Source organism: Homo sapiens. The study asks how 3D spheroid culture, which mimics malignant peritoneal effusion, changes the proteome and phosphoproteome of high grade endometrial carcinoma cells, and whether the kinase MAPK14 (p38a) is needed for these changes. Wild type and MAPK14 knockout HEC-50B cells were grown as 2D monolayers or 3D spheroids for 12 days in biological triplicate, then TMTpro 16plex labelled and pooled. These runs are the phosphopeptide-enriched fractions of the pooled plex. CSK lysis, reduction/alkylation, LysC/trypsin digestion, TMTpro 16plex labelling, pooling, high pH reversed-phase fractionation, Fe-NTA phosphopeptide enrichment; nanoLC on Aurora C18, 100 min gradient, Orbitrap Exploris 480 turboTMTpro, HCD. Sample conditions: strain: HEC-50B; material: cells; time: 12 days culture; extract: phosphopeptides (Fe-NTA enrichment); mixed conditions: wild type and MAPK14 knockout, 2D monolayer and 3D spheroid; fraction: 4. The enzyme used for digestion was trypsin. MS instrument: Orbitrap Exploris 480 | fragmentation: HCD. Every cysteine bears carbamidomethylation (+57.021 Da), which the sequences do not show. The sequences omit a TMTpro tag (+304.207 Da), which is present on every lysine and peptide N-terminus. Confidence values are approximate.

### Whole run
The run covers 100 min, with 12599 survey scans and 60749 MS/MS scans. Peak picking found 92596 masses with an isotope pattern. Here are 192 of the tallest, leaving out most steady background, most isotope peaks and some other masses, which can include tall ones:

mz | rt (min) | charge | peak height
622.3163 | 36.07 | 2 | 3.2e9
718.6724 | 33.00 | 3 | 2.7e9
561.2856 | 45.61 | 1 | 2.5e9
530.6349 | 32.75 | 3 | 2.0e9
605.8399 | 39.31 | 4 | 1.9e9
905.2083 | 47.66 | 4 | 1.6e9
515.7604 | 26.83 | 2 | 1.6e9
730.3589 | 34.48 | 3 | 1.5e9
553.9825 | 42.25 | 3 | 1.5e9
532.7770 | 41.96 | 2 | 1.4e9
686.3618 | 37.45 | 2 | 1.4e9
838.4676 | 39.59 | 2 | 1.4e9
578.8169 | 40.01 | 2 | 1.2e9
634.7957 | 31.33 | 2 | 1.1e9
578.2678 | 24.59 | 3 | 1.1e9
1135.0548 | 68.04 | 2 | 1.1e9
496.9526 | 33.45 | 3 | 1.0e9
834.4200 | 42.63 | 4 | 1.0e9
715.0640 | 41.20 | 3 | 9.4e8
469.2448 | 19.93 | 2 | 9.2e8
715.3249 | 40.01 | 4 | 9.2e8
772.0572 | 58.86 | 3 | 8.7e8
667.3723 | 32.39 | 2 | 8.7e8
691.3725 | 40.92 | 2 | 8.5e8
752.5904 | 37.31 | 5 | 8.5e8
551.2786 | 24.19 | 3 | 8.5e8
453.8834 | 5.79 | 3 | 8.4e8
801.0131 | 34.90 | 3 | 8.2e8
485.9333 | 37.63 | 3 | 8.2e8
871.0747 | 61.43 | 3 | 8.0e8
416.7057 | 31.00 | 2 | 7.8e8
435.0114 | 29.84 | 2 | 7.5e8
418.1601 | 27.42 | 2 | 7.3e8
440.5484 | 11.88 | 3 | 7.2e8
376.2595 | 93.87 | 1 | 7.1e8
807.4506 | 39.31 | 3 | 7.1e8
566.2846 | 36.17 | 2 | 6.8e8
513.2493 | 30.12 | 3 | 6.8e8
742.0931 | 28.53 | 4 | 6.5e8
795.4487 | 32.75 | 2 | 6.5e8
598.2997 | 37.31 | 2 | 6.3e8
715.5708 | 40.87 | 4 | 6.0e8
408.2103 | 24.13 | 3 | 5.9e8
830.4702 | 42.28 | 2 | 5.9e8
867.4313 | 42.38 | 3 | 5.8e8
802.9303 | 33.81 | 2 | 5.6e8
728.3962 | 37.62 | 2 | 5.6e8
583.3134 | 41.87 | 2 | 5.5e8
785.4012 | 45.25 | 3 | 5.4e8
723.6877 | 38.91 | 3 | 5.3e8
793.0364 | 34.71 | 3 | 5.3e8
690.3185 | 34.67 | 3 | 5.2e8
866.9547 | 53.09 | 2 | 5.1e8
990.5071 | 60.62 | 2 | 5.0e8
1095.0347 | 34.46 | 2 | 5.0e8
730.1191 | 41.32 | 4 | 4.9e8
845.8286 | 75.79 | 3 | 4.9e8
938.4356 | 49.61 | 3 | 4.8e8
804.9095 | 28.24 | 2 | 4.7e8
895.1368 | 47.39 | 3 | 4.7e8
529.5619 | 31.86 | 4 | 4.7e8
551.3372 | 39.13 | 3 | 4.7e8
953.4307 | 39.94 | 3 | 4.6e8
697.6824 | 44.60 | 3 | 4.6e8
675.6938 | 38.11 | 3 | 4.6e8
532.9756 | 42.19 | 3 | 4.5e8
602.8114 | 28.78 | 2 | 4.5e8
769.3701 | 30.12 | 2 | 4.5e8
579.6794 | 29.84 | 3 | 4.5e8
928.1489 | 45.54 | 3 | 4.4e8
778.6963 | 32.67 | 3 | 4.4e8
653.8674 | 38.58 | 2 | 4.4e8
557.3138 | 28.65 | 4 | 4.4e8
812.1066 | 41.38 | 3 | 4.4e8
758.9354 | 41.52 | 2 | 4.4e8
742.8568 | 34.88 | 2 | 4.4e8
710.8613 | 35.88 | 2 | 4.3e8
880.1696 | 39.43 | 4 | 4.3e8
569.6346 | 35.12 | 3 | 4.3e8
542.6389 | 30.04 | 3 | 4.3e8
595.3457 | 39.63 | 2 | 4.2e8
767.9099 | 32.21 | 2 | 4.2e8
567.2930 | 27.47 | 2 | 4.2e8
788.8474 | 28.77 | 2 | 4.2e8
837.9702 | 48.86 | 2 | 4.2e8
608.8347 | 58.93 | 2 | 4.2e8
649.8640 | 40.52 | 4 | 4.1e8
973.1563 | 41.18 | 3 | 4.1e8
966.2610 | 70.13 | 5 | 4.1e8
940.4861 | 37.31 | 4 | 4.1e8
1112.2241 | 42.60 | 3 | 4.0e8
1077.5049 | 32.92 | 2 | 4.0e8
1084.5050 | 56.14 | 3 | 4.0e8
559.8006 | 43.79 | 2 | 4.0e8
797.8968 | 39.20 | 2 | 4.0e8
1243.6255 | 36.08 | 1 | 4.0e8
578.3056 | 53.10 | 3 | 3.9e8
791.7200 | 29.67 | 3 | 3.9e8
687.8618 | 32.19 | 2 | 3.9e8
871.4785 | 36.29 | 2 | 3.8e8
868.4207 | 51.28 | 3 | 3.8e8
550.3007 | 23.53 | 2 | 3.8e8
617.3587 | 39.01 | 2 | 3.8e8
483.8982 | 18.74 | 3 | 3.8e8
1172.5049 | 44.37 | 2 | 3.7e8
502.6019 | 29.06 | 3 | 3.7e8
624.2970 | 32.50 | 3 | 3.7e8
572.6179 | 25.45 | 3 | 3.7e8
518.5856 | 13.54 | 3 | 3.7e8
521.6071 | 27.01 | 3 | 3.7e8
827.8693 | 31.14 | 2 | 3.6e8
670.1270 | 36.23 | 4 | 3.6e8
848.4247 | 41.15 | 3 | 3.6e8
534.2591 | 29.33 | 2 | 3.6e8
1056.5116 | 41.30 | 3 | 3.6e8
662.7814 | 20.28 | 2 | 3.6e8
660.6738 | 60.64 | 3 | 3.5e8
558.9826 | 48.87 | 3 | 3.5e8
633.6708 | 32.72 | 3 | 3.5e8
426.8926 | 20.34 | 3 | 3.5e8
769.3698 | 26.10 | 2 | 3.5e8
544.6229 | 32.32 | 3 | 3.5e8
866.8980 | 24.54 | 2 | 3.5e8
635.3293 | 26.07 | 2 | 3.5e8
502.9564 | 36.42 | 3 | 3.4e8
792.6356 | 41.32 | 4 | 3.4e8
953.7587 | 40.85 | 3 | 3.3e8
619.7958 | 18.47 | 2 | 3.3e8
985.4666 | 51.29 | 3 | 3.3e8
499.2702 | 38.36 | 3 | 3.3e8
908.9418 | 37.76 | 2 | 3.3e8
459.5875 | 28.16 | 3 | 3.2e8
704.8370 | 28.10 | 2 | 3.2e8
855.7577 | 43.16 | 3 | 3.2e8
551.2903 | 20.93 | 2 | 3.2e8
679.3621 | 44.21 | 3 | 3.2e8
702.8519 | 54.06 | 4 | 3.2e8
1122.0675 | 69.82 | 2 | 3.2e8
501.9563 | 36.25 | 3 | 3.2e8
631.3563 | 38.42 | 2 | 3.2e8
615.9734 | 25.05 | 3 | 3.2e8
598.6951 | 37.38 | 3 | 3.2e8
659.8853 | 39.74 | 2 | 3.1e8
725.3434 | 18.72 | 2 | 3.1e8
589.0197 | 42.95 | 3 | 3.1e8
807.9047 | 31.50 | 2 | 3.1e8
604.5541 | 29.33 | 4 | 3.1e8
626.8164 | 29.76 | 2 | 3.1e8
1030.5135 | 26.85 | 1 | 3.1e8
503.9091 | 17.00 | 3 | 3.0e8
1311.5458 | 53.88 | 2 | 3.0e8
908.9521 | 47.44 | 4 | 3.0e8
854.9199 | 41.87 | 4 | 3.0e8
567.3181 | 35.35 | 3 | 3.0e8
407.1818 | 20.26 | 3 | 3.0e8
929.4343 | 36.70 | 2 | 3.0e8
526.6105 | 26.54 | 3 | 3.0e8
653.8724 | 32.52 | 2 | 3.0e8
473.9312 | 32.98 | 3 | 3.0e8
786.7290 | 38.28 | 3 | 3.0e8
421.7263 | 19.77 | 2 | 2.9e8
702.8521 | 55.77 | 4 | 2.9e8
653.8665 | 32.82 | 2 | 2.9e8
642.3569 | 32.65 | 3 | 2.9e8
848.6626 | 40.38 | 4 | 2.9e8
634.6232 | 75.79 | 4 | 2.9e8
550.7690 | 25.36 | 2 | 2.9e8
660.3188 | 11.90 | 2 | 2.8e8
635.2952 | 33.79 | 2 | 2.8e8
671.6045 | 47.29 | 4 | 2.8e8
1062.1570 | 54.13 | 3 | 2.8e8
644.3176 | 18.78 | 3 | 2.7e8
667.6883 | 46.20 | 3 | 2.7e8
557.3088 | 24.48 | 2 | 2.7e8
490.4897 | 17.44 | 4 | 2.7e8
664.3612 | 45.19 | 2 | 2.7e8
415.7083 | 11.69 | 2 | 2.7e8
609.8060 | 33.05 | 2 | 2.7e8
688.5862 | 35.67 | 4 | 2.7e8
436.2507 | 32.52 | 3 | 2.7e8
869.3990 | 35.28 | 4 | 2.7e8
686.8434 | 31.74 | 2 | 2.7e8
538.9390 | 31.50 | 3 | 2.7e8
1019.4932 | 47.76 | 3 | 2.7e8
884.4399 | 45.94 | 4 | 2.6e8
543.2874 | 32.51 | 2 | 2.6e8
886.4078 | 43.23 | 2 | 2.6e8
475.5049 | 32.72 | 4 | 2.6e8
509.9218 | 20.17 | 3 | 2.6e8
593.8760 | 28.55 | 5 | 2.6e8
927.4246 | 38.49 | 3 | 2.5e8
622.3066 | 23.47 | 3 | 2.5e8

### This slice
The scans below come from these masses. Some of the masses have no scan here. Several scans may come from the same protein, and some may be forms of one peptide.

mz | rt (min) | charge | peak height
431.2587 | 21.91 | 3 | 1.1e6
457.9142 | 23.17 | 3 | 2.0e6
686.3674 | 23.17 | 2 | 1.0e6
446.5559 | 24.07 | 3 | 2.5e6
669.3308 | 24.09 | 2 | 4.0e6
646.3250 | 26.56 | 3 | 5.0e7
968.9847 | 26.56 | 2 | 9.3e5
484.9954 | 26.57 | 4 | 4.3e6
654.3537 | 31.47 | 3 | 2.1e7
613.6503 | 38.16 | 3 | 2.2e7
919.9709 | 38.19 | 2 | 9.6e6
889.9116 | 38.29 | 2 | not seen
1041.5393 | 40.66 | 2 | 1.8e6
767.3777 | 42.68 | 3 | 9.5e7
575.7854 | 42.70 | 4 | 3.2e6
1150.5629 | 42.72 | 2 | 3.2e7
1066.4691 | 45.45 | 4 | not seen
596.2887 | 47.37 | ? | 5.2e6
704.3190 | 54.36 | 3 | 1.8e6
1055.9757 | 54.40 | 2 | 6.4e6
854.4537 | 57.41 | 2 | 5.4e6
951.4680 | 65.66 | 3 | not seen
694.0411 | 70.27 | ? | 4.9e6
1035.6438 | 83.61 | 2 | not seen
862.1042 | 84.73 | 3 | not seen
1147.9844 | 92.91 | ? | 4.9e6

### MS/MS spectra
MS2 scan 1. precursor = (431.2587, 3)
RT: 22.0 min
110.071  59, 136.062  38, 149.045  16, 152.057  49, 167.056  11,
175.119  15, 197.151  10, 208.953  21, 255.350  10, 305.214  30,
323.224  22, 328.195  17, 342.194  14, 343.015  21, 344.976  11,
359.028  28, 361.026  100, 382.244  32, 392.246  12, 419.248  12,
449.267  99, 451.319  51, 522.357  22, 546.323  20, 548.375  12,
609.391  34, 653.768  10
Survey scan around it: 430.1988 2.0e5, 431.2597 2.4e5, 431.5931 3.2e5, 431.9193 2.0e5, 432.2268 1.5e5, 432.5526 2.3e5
Fragment matches:
110.071 imm. H
305.214 cleaved tag
342.194 b4^2+
392.246 b1
449.267 b2
451.319 y1
522.357 y2
546.323 b3
609.391 y3
Matches:
#1 SGPHSAK	99%
From: Cystathionine beta-synthase (CBS, P35520)

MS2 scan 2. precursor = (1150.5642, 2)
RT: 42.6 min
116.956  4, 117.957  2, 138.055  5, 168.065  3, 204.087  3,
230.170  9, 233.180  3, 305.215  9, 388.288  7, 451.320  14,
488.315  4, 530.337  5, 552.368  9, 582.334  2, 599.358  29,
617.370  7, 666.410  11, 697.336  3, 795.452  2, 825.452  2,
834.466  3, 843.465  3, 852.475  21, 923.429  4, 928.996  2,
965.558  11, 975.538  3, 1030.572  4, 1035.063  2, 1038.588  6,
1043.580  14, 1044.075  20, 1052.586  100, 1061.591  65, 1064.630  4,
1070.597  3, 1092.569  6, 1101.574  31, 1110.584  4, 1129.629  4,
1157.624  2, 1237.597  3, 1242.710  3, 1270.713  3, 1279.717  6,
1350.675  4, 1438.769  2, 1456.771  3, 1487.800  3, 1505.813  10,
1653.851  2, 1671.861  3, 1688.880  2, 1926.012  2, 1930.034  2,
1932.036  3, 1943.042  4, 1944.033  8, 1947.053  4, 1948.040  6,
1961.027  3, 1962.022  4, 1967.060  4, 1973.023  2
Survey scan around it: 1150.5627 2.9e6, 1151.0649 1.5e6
Fragment matches:
305.215 cleaved tag
451.320 y1
530.337 b2-H3PO4
552.368 y2
666.410 y3
697.336 b3-H3PO4
795.452 y4
834.466 y5-H2O
852.475 y5
923.429 b5-H3PO4
965.558 y6
1064.630 y7
1101.574 prec-H3PO4^2+
1237.597 b8-H3PO4
1279.717 y9
1350.675 b9-H3PO4
1487.800 y11-H2O
1505.813 y11
Matches:
#1 S(+79.97)RS(+79.97)PESQVIGENTK	90%
#2 SRS(+79.97)PES(+79.97)QVIGENTK	5%
The doubt is over which residue is modified.
From: Isoform 2 of Zinc finger Ran-binding domain-containing protein 2 (ZRANB2, O95218-2)

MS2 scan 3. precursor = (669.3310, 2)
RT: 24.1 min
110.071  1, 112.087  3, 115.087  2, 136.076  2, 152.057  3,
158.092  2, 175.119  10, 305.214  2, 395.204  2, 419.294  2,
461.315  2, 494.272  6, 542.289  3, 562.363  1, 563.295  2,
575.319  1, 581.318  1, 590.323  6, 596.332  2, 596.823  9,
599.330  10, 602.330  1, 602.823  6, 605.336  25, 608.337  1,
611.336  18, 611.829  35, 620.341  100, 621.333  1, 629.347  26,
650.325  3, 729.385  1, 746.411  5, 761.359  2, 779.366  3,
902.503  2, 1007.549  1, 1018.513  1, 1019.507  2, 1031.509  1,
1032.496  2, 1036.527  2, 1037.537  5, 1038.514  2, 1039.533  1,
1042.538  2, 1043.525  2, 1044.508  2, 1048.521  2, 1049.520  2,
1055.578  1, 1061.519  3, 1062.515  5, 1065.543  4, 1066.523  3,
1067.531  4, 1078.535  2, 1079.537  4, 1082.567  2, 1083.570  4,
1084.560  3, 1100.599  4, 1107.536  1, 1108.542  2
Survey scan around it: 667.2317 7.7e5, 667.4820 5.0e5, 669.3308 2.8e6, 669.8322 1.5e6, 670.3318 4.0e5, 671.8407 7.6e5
Fragment matches:
112.087 imm. R-NH3
136.076 imm. Y
158.092 y1-NH3
175.119 y1
305.214 cleaved tag
395.204 y3
461.315 b1
494.272 y4
562.363 a2
563.295 y5-H3PO4
620.341 prec-H3PO4^2+
650.325 y6-H3PO4
746.411 b4-H3PO4
779.366 y7-H3PO4
902.503 b6-H3PO4
Matches:
#1 RESS(+79.97)VGYR	90%
#2 RES(+79.97)SVGYR	5%
The doubt is over which residue is modified.
From: Ras and Rab interactor 1 (RIN1, Q13671)

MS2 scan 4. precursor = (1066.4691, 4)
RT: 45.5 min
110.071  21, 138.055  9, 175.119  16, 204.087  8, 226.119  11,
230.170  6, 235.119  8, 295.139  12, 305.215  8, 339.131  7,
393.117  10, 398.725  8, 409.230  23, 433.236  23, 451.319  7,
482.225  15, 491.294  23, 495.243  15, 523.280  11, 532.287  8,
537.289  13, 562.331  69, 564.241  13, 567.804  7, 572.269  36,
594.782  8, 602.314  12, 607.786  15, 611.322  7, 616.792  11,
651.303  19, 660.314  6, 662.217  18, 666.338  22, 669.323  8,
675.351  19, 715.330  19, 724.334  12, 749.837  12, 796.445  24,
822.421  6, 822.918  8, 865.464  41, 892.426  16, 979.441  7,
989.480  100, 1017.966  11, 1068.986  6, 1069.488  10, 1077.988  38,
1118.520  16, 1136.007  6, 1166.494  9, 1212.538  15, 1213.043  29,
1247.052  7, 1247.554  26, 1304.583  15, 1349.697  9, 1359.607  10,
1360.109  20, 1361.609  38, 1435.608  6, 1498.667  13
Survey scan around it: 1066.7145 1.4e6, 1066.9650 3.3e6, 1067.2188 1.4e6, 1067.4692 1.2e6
Fragment matches:
110.071 imm. H
175.119 y1
226.119 int QP
235.119 int PH
305.215 cleaved tag
393.117 int PQS(+79.97)
398.725 b4^2+
409.230 y3
433.236 b5-H3PO4^2+
482.225 b5^2+
491.294 b1
495.243 y8^2+
532.287 b7-H3PO4^2+
537.289 y4
562.331 b2
567.804 b8-H3PO4^2+
572.269 b7-H2O^2+
607.786 b8-H2O^2+
611.322 b9-H3PO4^2+
616.792 b8^2+
651.303 b9-H2O^2+
660.314 b9^2+
662.217 int PQS(+79.97)PGD
666.338 y5
675.351 b10-H3PO4^2+
715.330 b10-H2O^2+
724.334 b10^2+
749.837 y13^2+
796.445 b4
865.464 b5-H3PO4
892.426 y7
989.480 y8
1068.986 y19-H2O^2+
1069.488 y19-H2O^2+ isotope
1077.988 y19^2+
1118.520 y9
1212.538 y22^2+
1213.043 y22^2+ isotope
1247.052 y23-H3PO4^2+
1304.583 y11
1349.697 b10-H3PO4
1359.607 y25-H3PO4^2+
1360.109 y25-H3PO4^2+ isotope
1361.609 y12
1498.667 y13
Matches:
#1 WAPHS(+79.97)PTASQPQS(+79.97)PGDPTSLEEHGGEEPPEEQPHR	98%
From: Isoform 4 of Microtubule cross-linking factor 1 (MTCL1, Q9Y4B5-4)

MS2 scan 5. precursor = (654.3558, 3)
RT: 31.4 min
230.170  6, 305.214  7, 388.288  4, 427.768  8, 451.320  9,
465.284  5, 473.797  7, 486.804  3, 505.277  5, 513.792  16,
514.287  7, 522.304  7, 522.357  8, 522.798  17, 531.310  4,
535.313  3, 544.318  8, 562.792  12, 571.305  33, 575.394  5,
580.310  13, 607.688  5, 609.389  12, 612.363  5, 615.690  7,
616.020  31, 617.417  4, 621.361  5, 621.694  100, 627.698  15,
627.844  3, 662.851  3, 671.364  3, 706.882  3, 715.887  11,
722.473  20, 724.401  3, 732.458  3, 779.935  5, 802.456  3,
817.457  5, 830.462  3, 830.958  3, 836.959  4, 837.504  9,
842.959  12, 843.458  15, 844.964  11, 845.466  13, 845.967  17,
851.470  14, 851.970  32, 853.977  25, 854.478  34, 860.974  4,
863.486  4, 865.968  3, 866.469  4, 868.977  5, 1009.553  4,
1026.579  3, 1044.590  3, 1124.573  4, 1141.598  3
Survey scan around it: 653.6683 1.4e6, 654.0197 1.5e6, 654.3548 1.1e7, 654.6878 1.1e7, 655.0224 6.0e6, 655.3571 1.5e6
Fragment matches:
305.214 cleaved tag
427.768 b5-H3PO4^2+
451.320 y1
505.277 y7^2+
513.792 b7-H3PO4^2+
522.357 y2
571.305 b8-H3PO4^2+
609.389 y3
617.417 b2
621.694 prec-H3PO4^3+
627.844 b9-H3PO4^2+
671.364 b10-H3PO4^2+
706.882 b11-H3PO4^2+
722.473 y4
837.504 y5
1009.553 y7
1026.579 b7-H3PO4
1141.598 b8-H3PO4
Matches:
#1 RRPAS(+79.97)GDDLSAK	99%
From: DCN1-like protein 4 (DCUN1D4, Q92564)

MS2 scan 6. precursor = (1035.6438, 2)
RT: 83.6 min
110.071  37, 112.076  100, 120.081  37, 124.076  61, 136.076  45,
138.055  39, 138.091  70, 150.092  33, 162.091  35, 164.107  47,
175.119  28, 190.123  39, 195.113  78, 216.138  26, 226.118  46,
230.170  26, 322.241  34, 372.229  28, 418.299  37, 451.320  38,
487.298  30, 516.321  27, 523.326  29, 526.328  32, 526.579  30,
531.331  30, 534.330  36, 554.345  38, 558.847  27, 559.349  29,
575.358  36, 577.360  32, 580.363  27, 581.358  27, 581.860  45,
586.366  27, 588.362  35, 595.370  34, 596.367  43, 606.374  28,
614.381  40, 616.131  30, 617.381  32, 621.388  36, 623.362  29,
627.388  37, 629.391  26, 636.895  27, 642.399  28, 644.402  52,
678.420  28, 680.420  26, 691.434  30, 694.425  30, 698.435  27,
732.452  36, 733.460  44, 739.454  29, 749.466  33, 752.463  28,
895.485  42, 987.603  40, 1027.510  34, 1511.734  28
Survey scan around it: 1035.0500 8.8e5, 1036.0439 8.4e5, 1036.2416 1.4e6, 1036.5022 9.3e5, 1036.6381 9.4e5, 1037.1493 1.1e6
Fragment matches: none
Matches: unidentified

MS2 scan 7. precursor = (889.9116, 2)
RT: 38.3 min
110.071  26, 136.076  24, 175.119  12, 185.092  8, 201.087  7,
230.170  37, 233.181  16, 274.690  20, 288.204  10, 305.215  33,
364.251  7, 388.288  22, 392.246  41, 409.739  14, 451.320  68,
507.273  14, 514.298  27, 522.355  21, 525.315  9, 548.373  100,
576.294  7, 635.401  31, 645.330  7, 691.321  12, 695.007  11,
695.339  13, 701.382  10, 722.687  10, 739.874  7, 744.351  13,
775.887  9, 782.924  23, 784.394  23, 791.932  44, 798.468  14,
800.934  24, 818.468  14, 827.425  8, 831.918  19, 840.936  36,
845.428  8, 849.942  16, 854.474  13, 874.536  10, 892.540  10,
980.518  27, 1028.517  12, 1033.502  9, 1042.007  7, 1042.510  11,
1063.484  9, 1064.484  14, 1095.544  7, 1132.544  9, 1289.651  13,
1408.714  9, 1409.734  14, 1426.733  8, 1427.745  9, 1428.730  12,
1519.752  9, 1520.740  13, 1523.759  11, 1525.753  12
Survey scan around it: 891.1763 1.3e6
Fragment matches:
305.215 cleaved tag
364.251 a1
392.246 b1
451.320 y1
507.273 b2
522.355 y2
576.294 b3-H3PO4
691.321 b4-H3PO4
840.936 prec-H3PO4^2+
892.540 y6-H3PO4
Matches:
#1 SDS(+79.97)DS(+79.97)STLAK	40%
#2 SDS(+79.97)DSS(+79.97)TLAK	35%
#3 SDS(+79.97)DSST(+79.97)LAK	20%
The doubt is over which residue is modified.
From: Protein WWC2 (WWC2, Q6AWC2)

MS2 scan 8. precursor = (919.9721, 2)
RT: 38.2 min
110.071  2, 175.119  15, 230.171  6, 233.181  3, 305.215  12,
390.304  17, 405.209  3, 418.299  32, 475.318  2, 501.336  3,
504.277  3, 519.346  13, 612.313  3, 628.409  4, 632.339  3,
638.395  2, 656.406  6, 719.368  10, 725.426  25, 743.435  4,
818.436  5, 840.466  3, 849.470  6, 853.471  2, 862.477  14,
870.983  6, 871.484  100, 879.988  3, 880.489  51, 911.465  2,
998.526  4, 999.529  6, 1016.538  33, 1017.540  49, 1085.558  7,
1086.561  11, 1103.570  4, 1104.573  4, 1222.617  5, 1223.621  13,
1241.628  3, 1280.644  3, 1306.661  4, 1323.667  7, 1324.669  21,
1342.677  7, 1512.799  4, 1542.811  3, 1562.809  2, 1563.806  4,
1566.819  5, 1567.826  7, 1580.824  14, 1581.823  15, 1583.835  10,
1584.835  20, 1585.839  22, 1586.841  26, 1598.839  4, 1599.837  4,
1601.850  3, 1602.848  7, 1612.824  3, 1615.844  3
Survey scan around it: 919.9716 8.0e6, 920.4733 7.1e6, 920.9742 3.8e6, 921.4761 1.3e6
Fragment matches:
110.071 imm. H
175.119 y1
305.215 cleaved tag
390.304 a1
405.209 y3
418.299 b1
501.336 b2-H2O
504.277 y4
519.346 b2
628.409 a3
632.339 y5
638.395 b3-H2O
656.406 b3
719.368 y6
725.426 b4-H3PO4
818.436 y7
870.983 prec-H3PO4^2+
911.465 prec-NH3^2+
998.526 y9-H2O
1016.538 y9
1085.558 y10-H3PO4
1222.617 y11-H3PO4
1323.667 y12-H3PO4
Matches:
#1 ITHS(+79.97)PTVSQVTER	95%
From: Ankyrin-1 (ANK1, P16157)

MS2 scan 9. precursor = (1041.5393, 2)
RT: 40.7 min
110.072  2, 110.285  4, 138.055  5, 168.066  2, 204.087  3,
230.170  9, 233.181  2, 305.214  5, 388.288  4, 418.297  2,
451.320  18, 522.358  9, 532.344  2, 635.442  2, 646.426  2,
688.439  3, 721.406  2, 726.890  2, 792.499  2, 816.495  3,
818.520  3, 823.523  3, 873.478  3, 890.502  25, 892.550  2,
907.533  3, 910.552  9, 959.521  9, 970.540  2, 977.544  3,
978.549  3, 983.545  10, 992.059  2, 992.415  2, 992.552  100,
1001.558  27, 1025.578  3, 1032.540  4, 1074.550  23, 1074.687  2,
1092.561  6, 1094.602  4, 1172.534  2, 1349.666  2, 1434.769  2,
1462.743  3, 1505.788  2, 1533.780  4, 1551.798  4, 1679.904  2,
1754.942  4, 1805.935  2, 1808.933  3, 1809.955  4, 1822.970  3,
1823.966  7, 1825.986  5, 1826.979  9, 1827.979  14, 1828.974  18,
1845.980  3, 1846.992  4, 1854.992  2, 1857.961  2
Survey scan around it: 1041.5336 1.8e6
Fragment matches:
305.214 cleaved tag
418.297 b1
451.320 y1
522.358 y2
532.344 b2
635.442 y3
688.439 b3
726.890 y11-H3PO4^2+
823.523 y5
873.478 b5-NH3
890.502 b5
892.550 y6-H2O
910.552 y6
959.521 b6-H3PO4
992.552 prec-H3PO4^2+
1025.578 y7
1032.540 prec-H2O^2+
1074.550 b7-H3PO4
1094.602 y8-H3PO4
1172.534 b7
1349.666 b10-H3PO4
1462.743 b11-H3PO4
1533.780 b12-H3PO4
Matches:
#1 LNRSDS(+79.97)DSSTLAK	98%
From: Protein WWC2 (WWC2, Q6AWC2)

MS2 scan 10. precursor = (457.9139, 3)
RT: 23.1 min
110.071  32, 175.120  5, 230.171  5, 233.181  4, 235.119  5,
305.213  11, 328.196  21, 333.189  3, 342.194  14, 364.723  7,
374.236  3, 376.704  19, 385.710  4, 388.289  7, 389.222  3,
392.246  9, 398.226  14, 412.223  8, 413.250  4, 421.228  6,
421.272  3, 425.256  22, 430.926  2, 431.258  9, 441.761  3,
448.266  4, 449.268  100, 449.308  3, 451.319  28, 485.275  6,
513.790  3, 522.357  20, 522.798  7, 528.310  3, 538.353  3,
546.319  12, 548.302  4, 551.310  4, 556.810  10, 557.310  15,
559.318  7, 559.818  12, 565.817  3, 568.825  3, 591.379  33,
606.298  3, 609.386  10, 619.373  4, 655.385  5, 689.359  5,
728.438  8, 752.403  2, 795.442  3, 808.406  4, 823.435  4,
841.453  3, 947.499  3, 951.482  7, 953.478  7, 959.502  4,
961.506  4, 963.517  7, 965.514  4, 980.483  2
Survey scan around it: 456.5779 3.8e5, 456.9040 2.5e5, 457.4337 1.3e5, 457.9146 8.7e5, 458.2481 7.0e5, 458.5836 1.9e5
Relative to scan 1, this peptide measures about 79.97 Da heavier. Recurring here: scan 1's b1, b2, b3, b4^2+, y1 and y2. Moved by the same mass: scan 1's y3 to 689.359.
Fragment matches:
110.071 imm. H
235.119 int PH
305.213 cleaved tag
333.189 b4-H2O^2+
342.194 b4^2+
364.723 y4-H3PO4^2+
376.704 b5-H3PO4^2+
392.246 b1
412.223 b6-H3PO4^2+
413.250 y5-H3PO4^2+
421.272 a2
425.256 prec-H3PO4^3+
431.258 b2-H2O
441.761 y6-H3PO4^2+
449.268 b2
451.319 y1
522.357 y2
528.310 b3-H2O
546.319 b3
591.379 y3-H3PO4
689.359 y3
728.438 y4-H3PO4
752.403 b5-H3PO4
808.406 y4-H2O
823.435 b6-H3PO4
980.483 y6
Matches:
#1 SGPHS(+79.97)AK	99%
From: Cystathionine beta-synthase (CBS, P35520)

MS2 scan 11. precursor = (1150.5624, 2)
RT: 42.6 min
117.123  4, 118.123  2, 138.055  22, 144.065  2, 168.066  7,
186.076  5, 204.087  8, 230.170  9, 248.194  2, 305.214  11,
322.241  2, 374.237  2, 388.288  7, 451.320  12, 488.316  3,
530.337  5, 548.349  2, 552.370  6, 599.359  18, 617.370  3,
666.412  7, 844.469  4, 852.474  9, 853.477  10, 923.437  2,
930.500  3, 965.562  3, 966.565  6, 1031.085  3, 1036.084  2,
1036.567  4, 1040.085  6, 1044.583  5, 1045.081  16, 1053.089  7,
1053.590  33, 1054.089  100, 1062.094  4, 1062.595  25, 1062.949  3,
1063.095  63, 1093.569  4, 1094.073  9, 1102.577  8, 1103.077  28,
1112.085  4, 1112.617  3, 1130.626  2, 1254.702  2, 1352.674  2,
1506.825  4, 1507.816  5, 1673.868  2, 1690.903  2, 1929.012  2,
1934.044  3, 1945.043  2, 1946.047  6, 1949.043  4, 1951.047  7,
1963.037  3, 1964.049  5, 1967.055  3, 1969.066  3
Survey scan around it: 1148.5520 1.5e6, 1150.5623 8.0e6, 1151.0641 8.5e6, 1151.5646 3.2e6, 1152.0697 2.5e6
The same precursor as scan 2 and at about the same time. A modification may sit on another residue here, which would move the fragments between the two sites. The peaks in common include that scan's y1, y2, y3, y5 and y6.
Fragment matches:
305.214 cleaved tag
451.320 y1
530.337 b2-H2O
548.349 b2
552.370 y2
617.370 b3-H3PO4
666.412 y3
852.474 y5
923.437 b5-H2O
965.562 y6
Matches:
#1 SRS(+79.97)PES(+79.97)QVIGENTK	65%
#2 S(+79.97)RSPES(+79.97)QVIGENTK	15%
#3 S(+79.97)RS(+79.97)PESQVIGENTK	10%
The doubt is over which residue is modified.
From: Isoform 2 of Zinc finger Ran-binding domain-containing protein 2 (ZRANB2, O95218-2)

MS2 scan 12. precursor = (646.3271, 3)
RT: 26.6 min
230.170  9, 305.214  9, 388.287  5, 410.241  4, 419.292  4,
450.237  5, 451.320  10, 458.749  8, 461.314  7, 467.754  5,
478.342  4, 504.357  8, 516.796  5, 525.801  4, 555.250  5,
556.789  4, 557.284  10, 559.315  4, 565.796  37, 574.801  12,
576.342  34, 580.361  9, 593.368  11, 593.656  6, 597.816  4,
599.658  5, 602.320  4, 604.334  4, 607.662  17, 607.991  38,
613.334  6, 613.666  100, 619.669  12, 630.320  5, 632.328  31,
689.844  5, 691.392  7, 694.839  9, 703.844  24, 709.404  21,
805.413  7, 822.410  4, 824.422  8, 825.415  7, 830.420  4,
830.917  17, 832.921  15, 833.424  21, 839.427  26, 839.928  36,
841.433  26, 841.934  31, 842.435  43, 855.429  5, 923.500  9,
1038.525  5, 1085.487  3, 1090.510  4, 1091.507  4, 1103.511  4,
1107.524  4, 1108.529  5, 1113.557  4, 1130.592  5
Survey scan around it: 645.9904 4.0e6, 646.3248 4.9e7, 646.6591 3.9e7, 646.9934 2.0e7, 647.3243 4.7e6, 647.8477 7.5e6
Fragment matches:
305.214 cleaved tag
451.320 y1
458.749 b5-H3PO4^2+
461.314 b1
559.315 b2-NH3
565.796 b7-H3PO4^2+
576.342 b2
580.361 y2
597.816 y7^2+
613.666 prec-H3PO4^3+
630.320 b8-H3PO4^2+
632.328 y8-H3PO4^2+
689.844 y9-H3PO4^2+
691.392 y3-H2O
694.839 b9-H3PO4^2+
709.404 y3
923.500 y5
1038.525 y6
1130.592 b7-H3PO4
Matches:
#1 RDS(+79.97)RDVDEEK	99%
From: Ankyrin-1 (ANK1, P16157)

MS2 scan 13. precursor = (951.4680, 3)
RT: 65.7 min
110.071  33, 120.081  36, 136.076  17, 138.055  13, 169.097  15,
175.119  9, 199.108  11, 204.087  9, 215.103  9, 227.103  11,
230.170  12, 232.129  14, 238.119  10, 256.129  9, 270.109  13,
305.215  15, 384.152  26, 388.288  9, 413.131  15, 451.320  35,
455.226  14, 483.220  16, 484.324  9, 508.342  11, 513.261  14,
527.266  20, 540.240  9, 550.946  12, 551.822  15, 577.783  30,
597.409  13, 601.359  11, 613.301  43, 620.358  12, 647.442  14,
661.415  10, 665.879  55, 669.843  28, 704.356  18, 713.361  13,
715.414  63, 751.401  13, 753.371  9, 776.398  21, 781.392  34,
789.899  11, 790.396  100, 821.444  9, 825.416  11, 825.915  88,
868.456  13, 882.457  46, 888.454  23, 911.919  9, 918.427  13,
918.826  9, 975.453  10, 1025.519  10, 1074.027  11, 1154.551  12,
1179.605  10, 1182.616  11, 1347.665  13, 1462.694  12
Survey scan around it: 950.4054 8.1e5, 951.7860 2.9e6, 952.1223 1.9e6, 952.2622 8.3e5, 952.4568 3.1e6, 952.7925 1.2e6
Fragment matches:
110.071 imm. H
120.081 imm. F
175.119 y1
305.215 cleaved tag
661.415 b4
753.371 b11^2+
821.444 b5
1182.616 b8
1347.665 y13
1462.694 y14
Matches:
#1 ATALCVFDAHDGEVNAVQFSPGSR	55%
#2 other	45%
From: Autophagy-related protein 16-1 (ATG16L1, Q676U5), if the peptide is right

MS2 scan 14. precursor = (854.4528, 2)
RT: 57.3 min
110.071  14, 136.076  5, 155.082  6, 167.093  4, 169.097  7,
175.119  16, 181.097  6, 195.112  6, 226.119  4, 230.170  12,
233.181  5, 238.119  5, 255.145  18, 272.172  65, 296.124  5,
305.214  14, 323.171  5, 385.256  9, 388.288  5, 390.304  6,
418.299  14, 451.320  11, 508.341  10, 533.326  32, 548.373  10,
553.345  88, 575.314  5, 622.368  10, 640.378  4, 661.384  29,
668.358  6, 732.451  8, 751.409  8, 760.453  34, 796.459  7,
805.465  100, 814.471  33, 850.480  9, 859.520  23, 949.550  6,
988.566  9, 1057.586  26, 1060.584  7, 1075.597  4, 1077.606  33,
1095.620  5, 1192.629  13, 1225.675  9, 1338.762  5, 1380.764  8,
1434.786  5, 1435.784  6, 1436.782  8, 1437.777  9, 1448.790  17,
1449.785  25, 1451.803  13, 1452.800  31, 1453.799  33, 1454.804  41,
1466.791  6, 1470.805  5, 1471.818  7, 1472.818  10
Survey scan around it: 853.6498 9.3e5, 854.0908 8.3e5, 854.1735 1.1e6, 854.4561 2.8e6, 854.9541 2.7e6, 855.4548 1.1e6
Fragment matches:
169.097 int PA
175.119 y1
255.145 y2-NH3
272.172 y2
305.214 cleaved tag
385.256 y3
390.304 a1
418.299 b1
533.326 b2
553.345 y5
622.368 y6-H3PO4
661.384 b3
751.409 y7-H3PO4
760.453 b4
805.465 prec-H3PO4^2+
850.480 y8-H3PO4
859.520 b5
949.550 y9-H3PO4
988.566 b6
1057.586 b7-H3PO4
1077.606 y10-H3PO4
1192.629 y11-H3PO4
1225.675 b9-H3PO4
1338.762 b10-H3PO4
Matches:
#1 LDQVVES(+79.97)PAIPR	99%
From: Ankyrin-1 (ANK1, P16157)

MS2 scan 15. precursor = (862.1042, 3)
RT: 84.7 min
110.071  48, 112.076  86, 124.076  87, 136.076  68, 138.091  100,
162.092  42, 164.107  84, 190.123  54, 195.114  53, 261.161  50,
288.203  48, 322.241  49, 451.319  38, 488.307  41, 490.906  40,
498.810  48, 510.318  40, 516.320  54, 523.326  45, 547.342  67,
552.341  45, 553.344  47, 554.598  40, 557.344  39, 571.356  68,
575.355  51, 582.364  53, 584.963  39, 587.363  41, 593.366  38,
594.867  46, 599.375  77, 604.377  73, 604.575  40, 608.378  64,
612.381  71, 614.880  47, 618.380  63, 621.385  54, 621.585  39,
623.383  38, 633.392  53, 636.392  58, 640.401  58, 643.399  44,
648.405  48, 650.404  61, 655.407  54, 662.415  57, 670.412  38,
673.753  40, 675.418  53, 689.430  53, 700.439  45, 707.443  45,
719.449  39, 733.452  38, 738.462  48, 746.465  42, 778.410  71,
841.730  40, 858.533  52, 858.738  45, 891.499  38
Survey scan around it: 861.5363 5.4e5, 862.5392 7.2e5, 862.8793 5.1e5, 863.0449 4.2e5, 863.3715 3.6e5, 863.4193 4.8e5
Fragment matches:
288.203 y2
516.320 y4
618.380 b3
778.410 b4
891.499 b5
Matches:
#1 IAECLQTISDLETECLDLR as its M+1 isotope	40%
#2 other	60%
From: Autophagy-related protein 16-1 (ATG16L1, Q676U5), if the peptide is right

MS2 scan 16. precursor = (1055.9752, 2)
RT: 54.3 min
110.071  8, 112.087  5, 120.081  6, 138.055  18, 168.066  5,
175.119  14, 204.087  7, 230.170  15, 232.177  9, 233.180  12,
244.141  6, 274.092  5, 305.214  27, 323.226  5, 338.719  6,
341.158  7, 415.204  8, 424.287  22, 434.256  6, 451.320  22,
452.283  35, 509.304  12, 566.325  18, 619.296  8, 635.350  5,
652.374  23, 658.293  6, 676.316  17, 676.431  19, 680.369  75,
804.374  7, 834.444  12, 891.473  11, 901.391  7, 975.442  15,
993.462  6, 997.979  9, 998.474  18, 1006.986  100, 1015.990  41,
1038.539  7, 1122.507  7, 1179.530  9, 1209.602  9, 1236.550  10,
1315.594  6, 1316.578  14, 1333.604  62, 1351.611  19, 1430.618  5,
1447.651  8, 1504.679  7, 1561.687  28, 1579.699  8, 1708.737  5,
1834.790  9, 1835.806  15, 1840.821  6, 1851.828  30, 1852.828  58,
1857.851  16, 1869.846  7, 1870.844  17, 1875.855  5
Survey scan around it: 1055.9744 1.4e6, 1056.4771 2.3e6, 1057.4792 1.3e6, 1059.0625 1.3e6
Fragment matches:
112.087 imm. R-NH3
120.081 imm. F
175.119 y1
244.141 y2-H3PO4
305.214 cleaved tag
415.204 y4-H3PO4
424.287 a1
452.283 b1
509.304 b2
566.325 b3
619.296 y6-H3PO4
652.374 a4
676.316 y7-H3PO4
680.369 b4
804.374 y8-H3PO4
834.444 b6
891.473 b7
975.442 y10-H3PO4
1006.986 prec-H3PO4^2+
1038.539 b8
1122.507 y11-H3PO4
1179.530 y12-H3PO4
1209.602 b10
1236.550 y13-H3PO4
1333.604 y14-H3PO4
1447.651 y15-H3PO4
1504.679 y16-H3PO4
1561.687 y17-H3PO4
Matches:
#1 FGGNPGGFGNQGGFGNS(+79.97)R	99%
From: TAR DNA-binding protein 43 (TARDBP, Q13148)

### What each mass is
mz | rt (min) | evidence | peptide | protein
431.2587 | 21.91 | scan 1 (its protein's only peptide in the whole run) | SGPHSAK | CBS (rests on one peptide)
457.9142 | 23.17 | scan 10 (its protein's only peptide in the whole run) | SGPHS(+79.97)AK | CBS (rests on one peptide)
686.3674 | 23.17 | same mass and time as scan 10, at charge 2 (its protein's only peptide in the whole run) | SGPHS(+79.97)AK | CBS (rests on one peptide)
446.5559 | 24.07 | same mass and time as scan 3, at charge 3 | RESS(+79.97)VGYR (site uncertain) | RIN1
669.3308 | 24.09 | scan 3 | RESS(+79.97)VGYR (site uncertain) | RIN1
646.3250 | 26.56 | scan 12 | RDS(+79.97)RDVDEEK | ANK1
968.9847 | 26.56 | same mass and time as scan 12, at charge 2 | RDS(+79.97)RDVDEEK | ANK1
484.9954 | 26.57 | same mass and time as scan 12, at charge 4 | RDS(+79.97)RDVDEEK | ANK1
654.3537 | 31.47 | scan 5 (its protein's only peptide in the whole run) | RRPAS(+79.97)GDDLSAK | DCUN1D4 (rests on one peptide)
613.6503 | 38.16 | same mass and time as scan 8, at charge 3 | ITHS(+79.97)PTVSQVTER | ANK1
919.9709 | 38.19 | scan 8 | ITHS(+79.97)PTVSQVTER | ANK1
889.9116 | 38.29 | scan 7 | SDS(+79.97)DS(+79.97)STLAK (site uncertain) | WWC2
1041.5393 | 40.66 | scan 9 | LNRSDS(+79.97)DSSTLAK | WWC2
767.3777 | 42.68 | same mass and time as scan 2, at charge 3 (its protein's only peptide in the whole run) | S(+79.97)RS(+79.97)PESQVIGENTK (site uncertain) | ZRANB2 (rests on one peptide)
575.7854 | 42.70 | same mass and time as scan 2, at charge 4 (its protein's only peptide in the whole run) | S(+79.97)RS(+79.97)PESQVIGENTK (site uncertain) | ZRANB2 (rests on one peptide)
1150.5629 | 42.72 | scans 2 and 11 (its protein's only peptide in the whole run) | S(+79.97)RS(+79.97)PESQVIGENTK (site uncertain) | ZRANB2 (rests on one peptide)
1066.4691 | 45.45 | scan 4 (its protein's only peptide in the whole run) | WAPHS(+79.97)PTASQPQS(+79.97)PGDPTSLEEHGGEEPPEEQPHR | MTCL1 (rests on one peptide)
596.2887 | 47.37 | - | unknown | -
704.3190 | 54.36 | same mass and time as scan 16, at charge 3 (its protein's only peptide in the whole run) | FGGNPGGFGNQGGFGNS(+79.97)R | TARDBP (rests on one peptide)
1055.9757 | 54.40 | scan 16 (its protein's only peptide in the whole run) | FGGNPGGFGNQGGFGNS(+79.97)R | TARDBP (rests on one peptide)
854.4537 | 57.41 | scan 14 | LDQVVES(+79.97)PAIPR | ANK1
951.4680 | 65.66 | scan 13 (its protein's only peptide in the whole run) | ATALCVFDAHDGEVNAVQFSPGSR (uncertain) | ATG16L1, if the peptide is right (rests on one peptide)
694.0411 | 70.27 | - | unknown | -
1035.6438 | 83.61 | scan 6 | unknown | -
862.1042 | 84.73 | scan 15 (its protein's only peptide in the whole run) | IAECLQTISDLETECLDLR as its M+1 isotope (only a guess) | ATG16L1, if the peptide is right (rests on one peptide)
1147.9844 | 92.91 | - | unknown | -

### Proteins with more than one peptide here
- Scans 7 and 9: 2 peptides of Protein WWC2 (WWC2, Q6AWC2). These scans cover residues 1017-1029 of its 1192 residues.
- Scans 8, 12 and 14: 3 peptides of Ankyrin-1 (ANK1, P16157). These scans cover residues 832-841, 850-861 and 1683-1695 of its 1881 residues.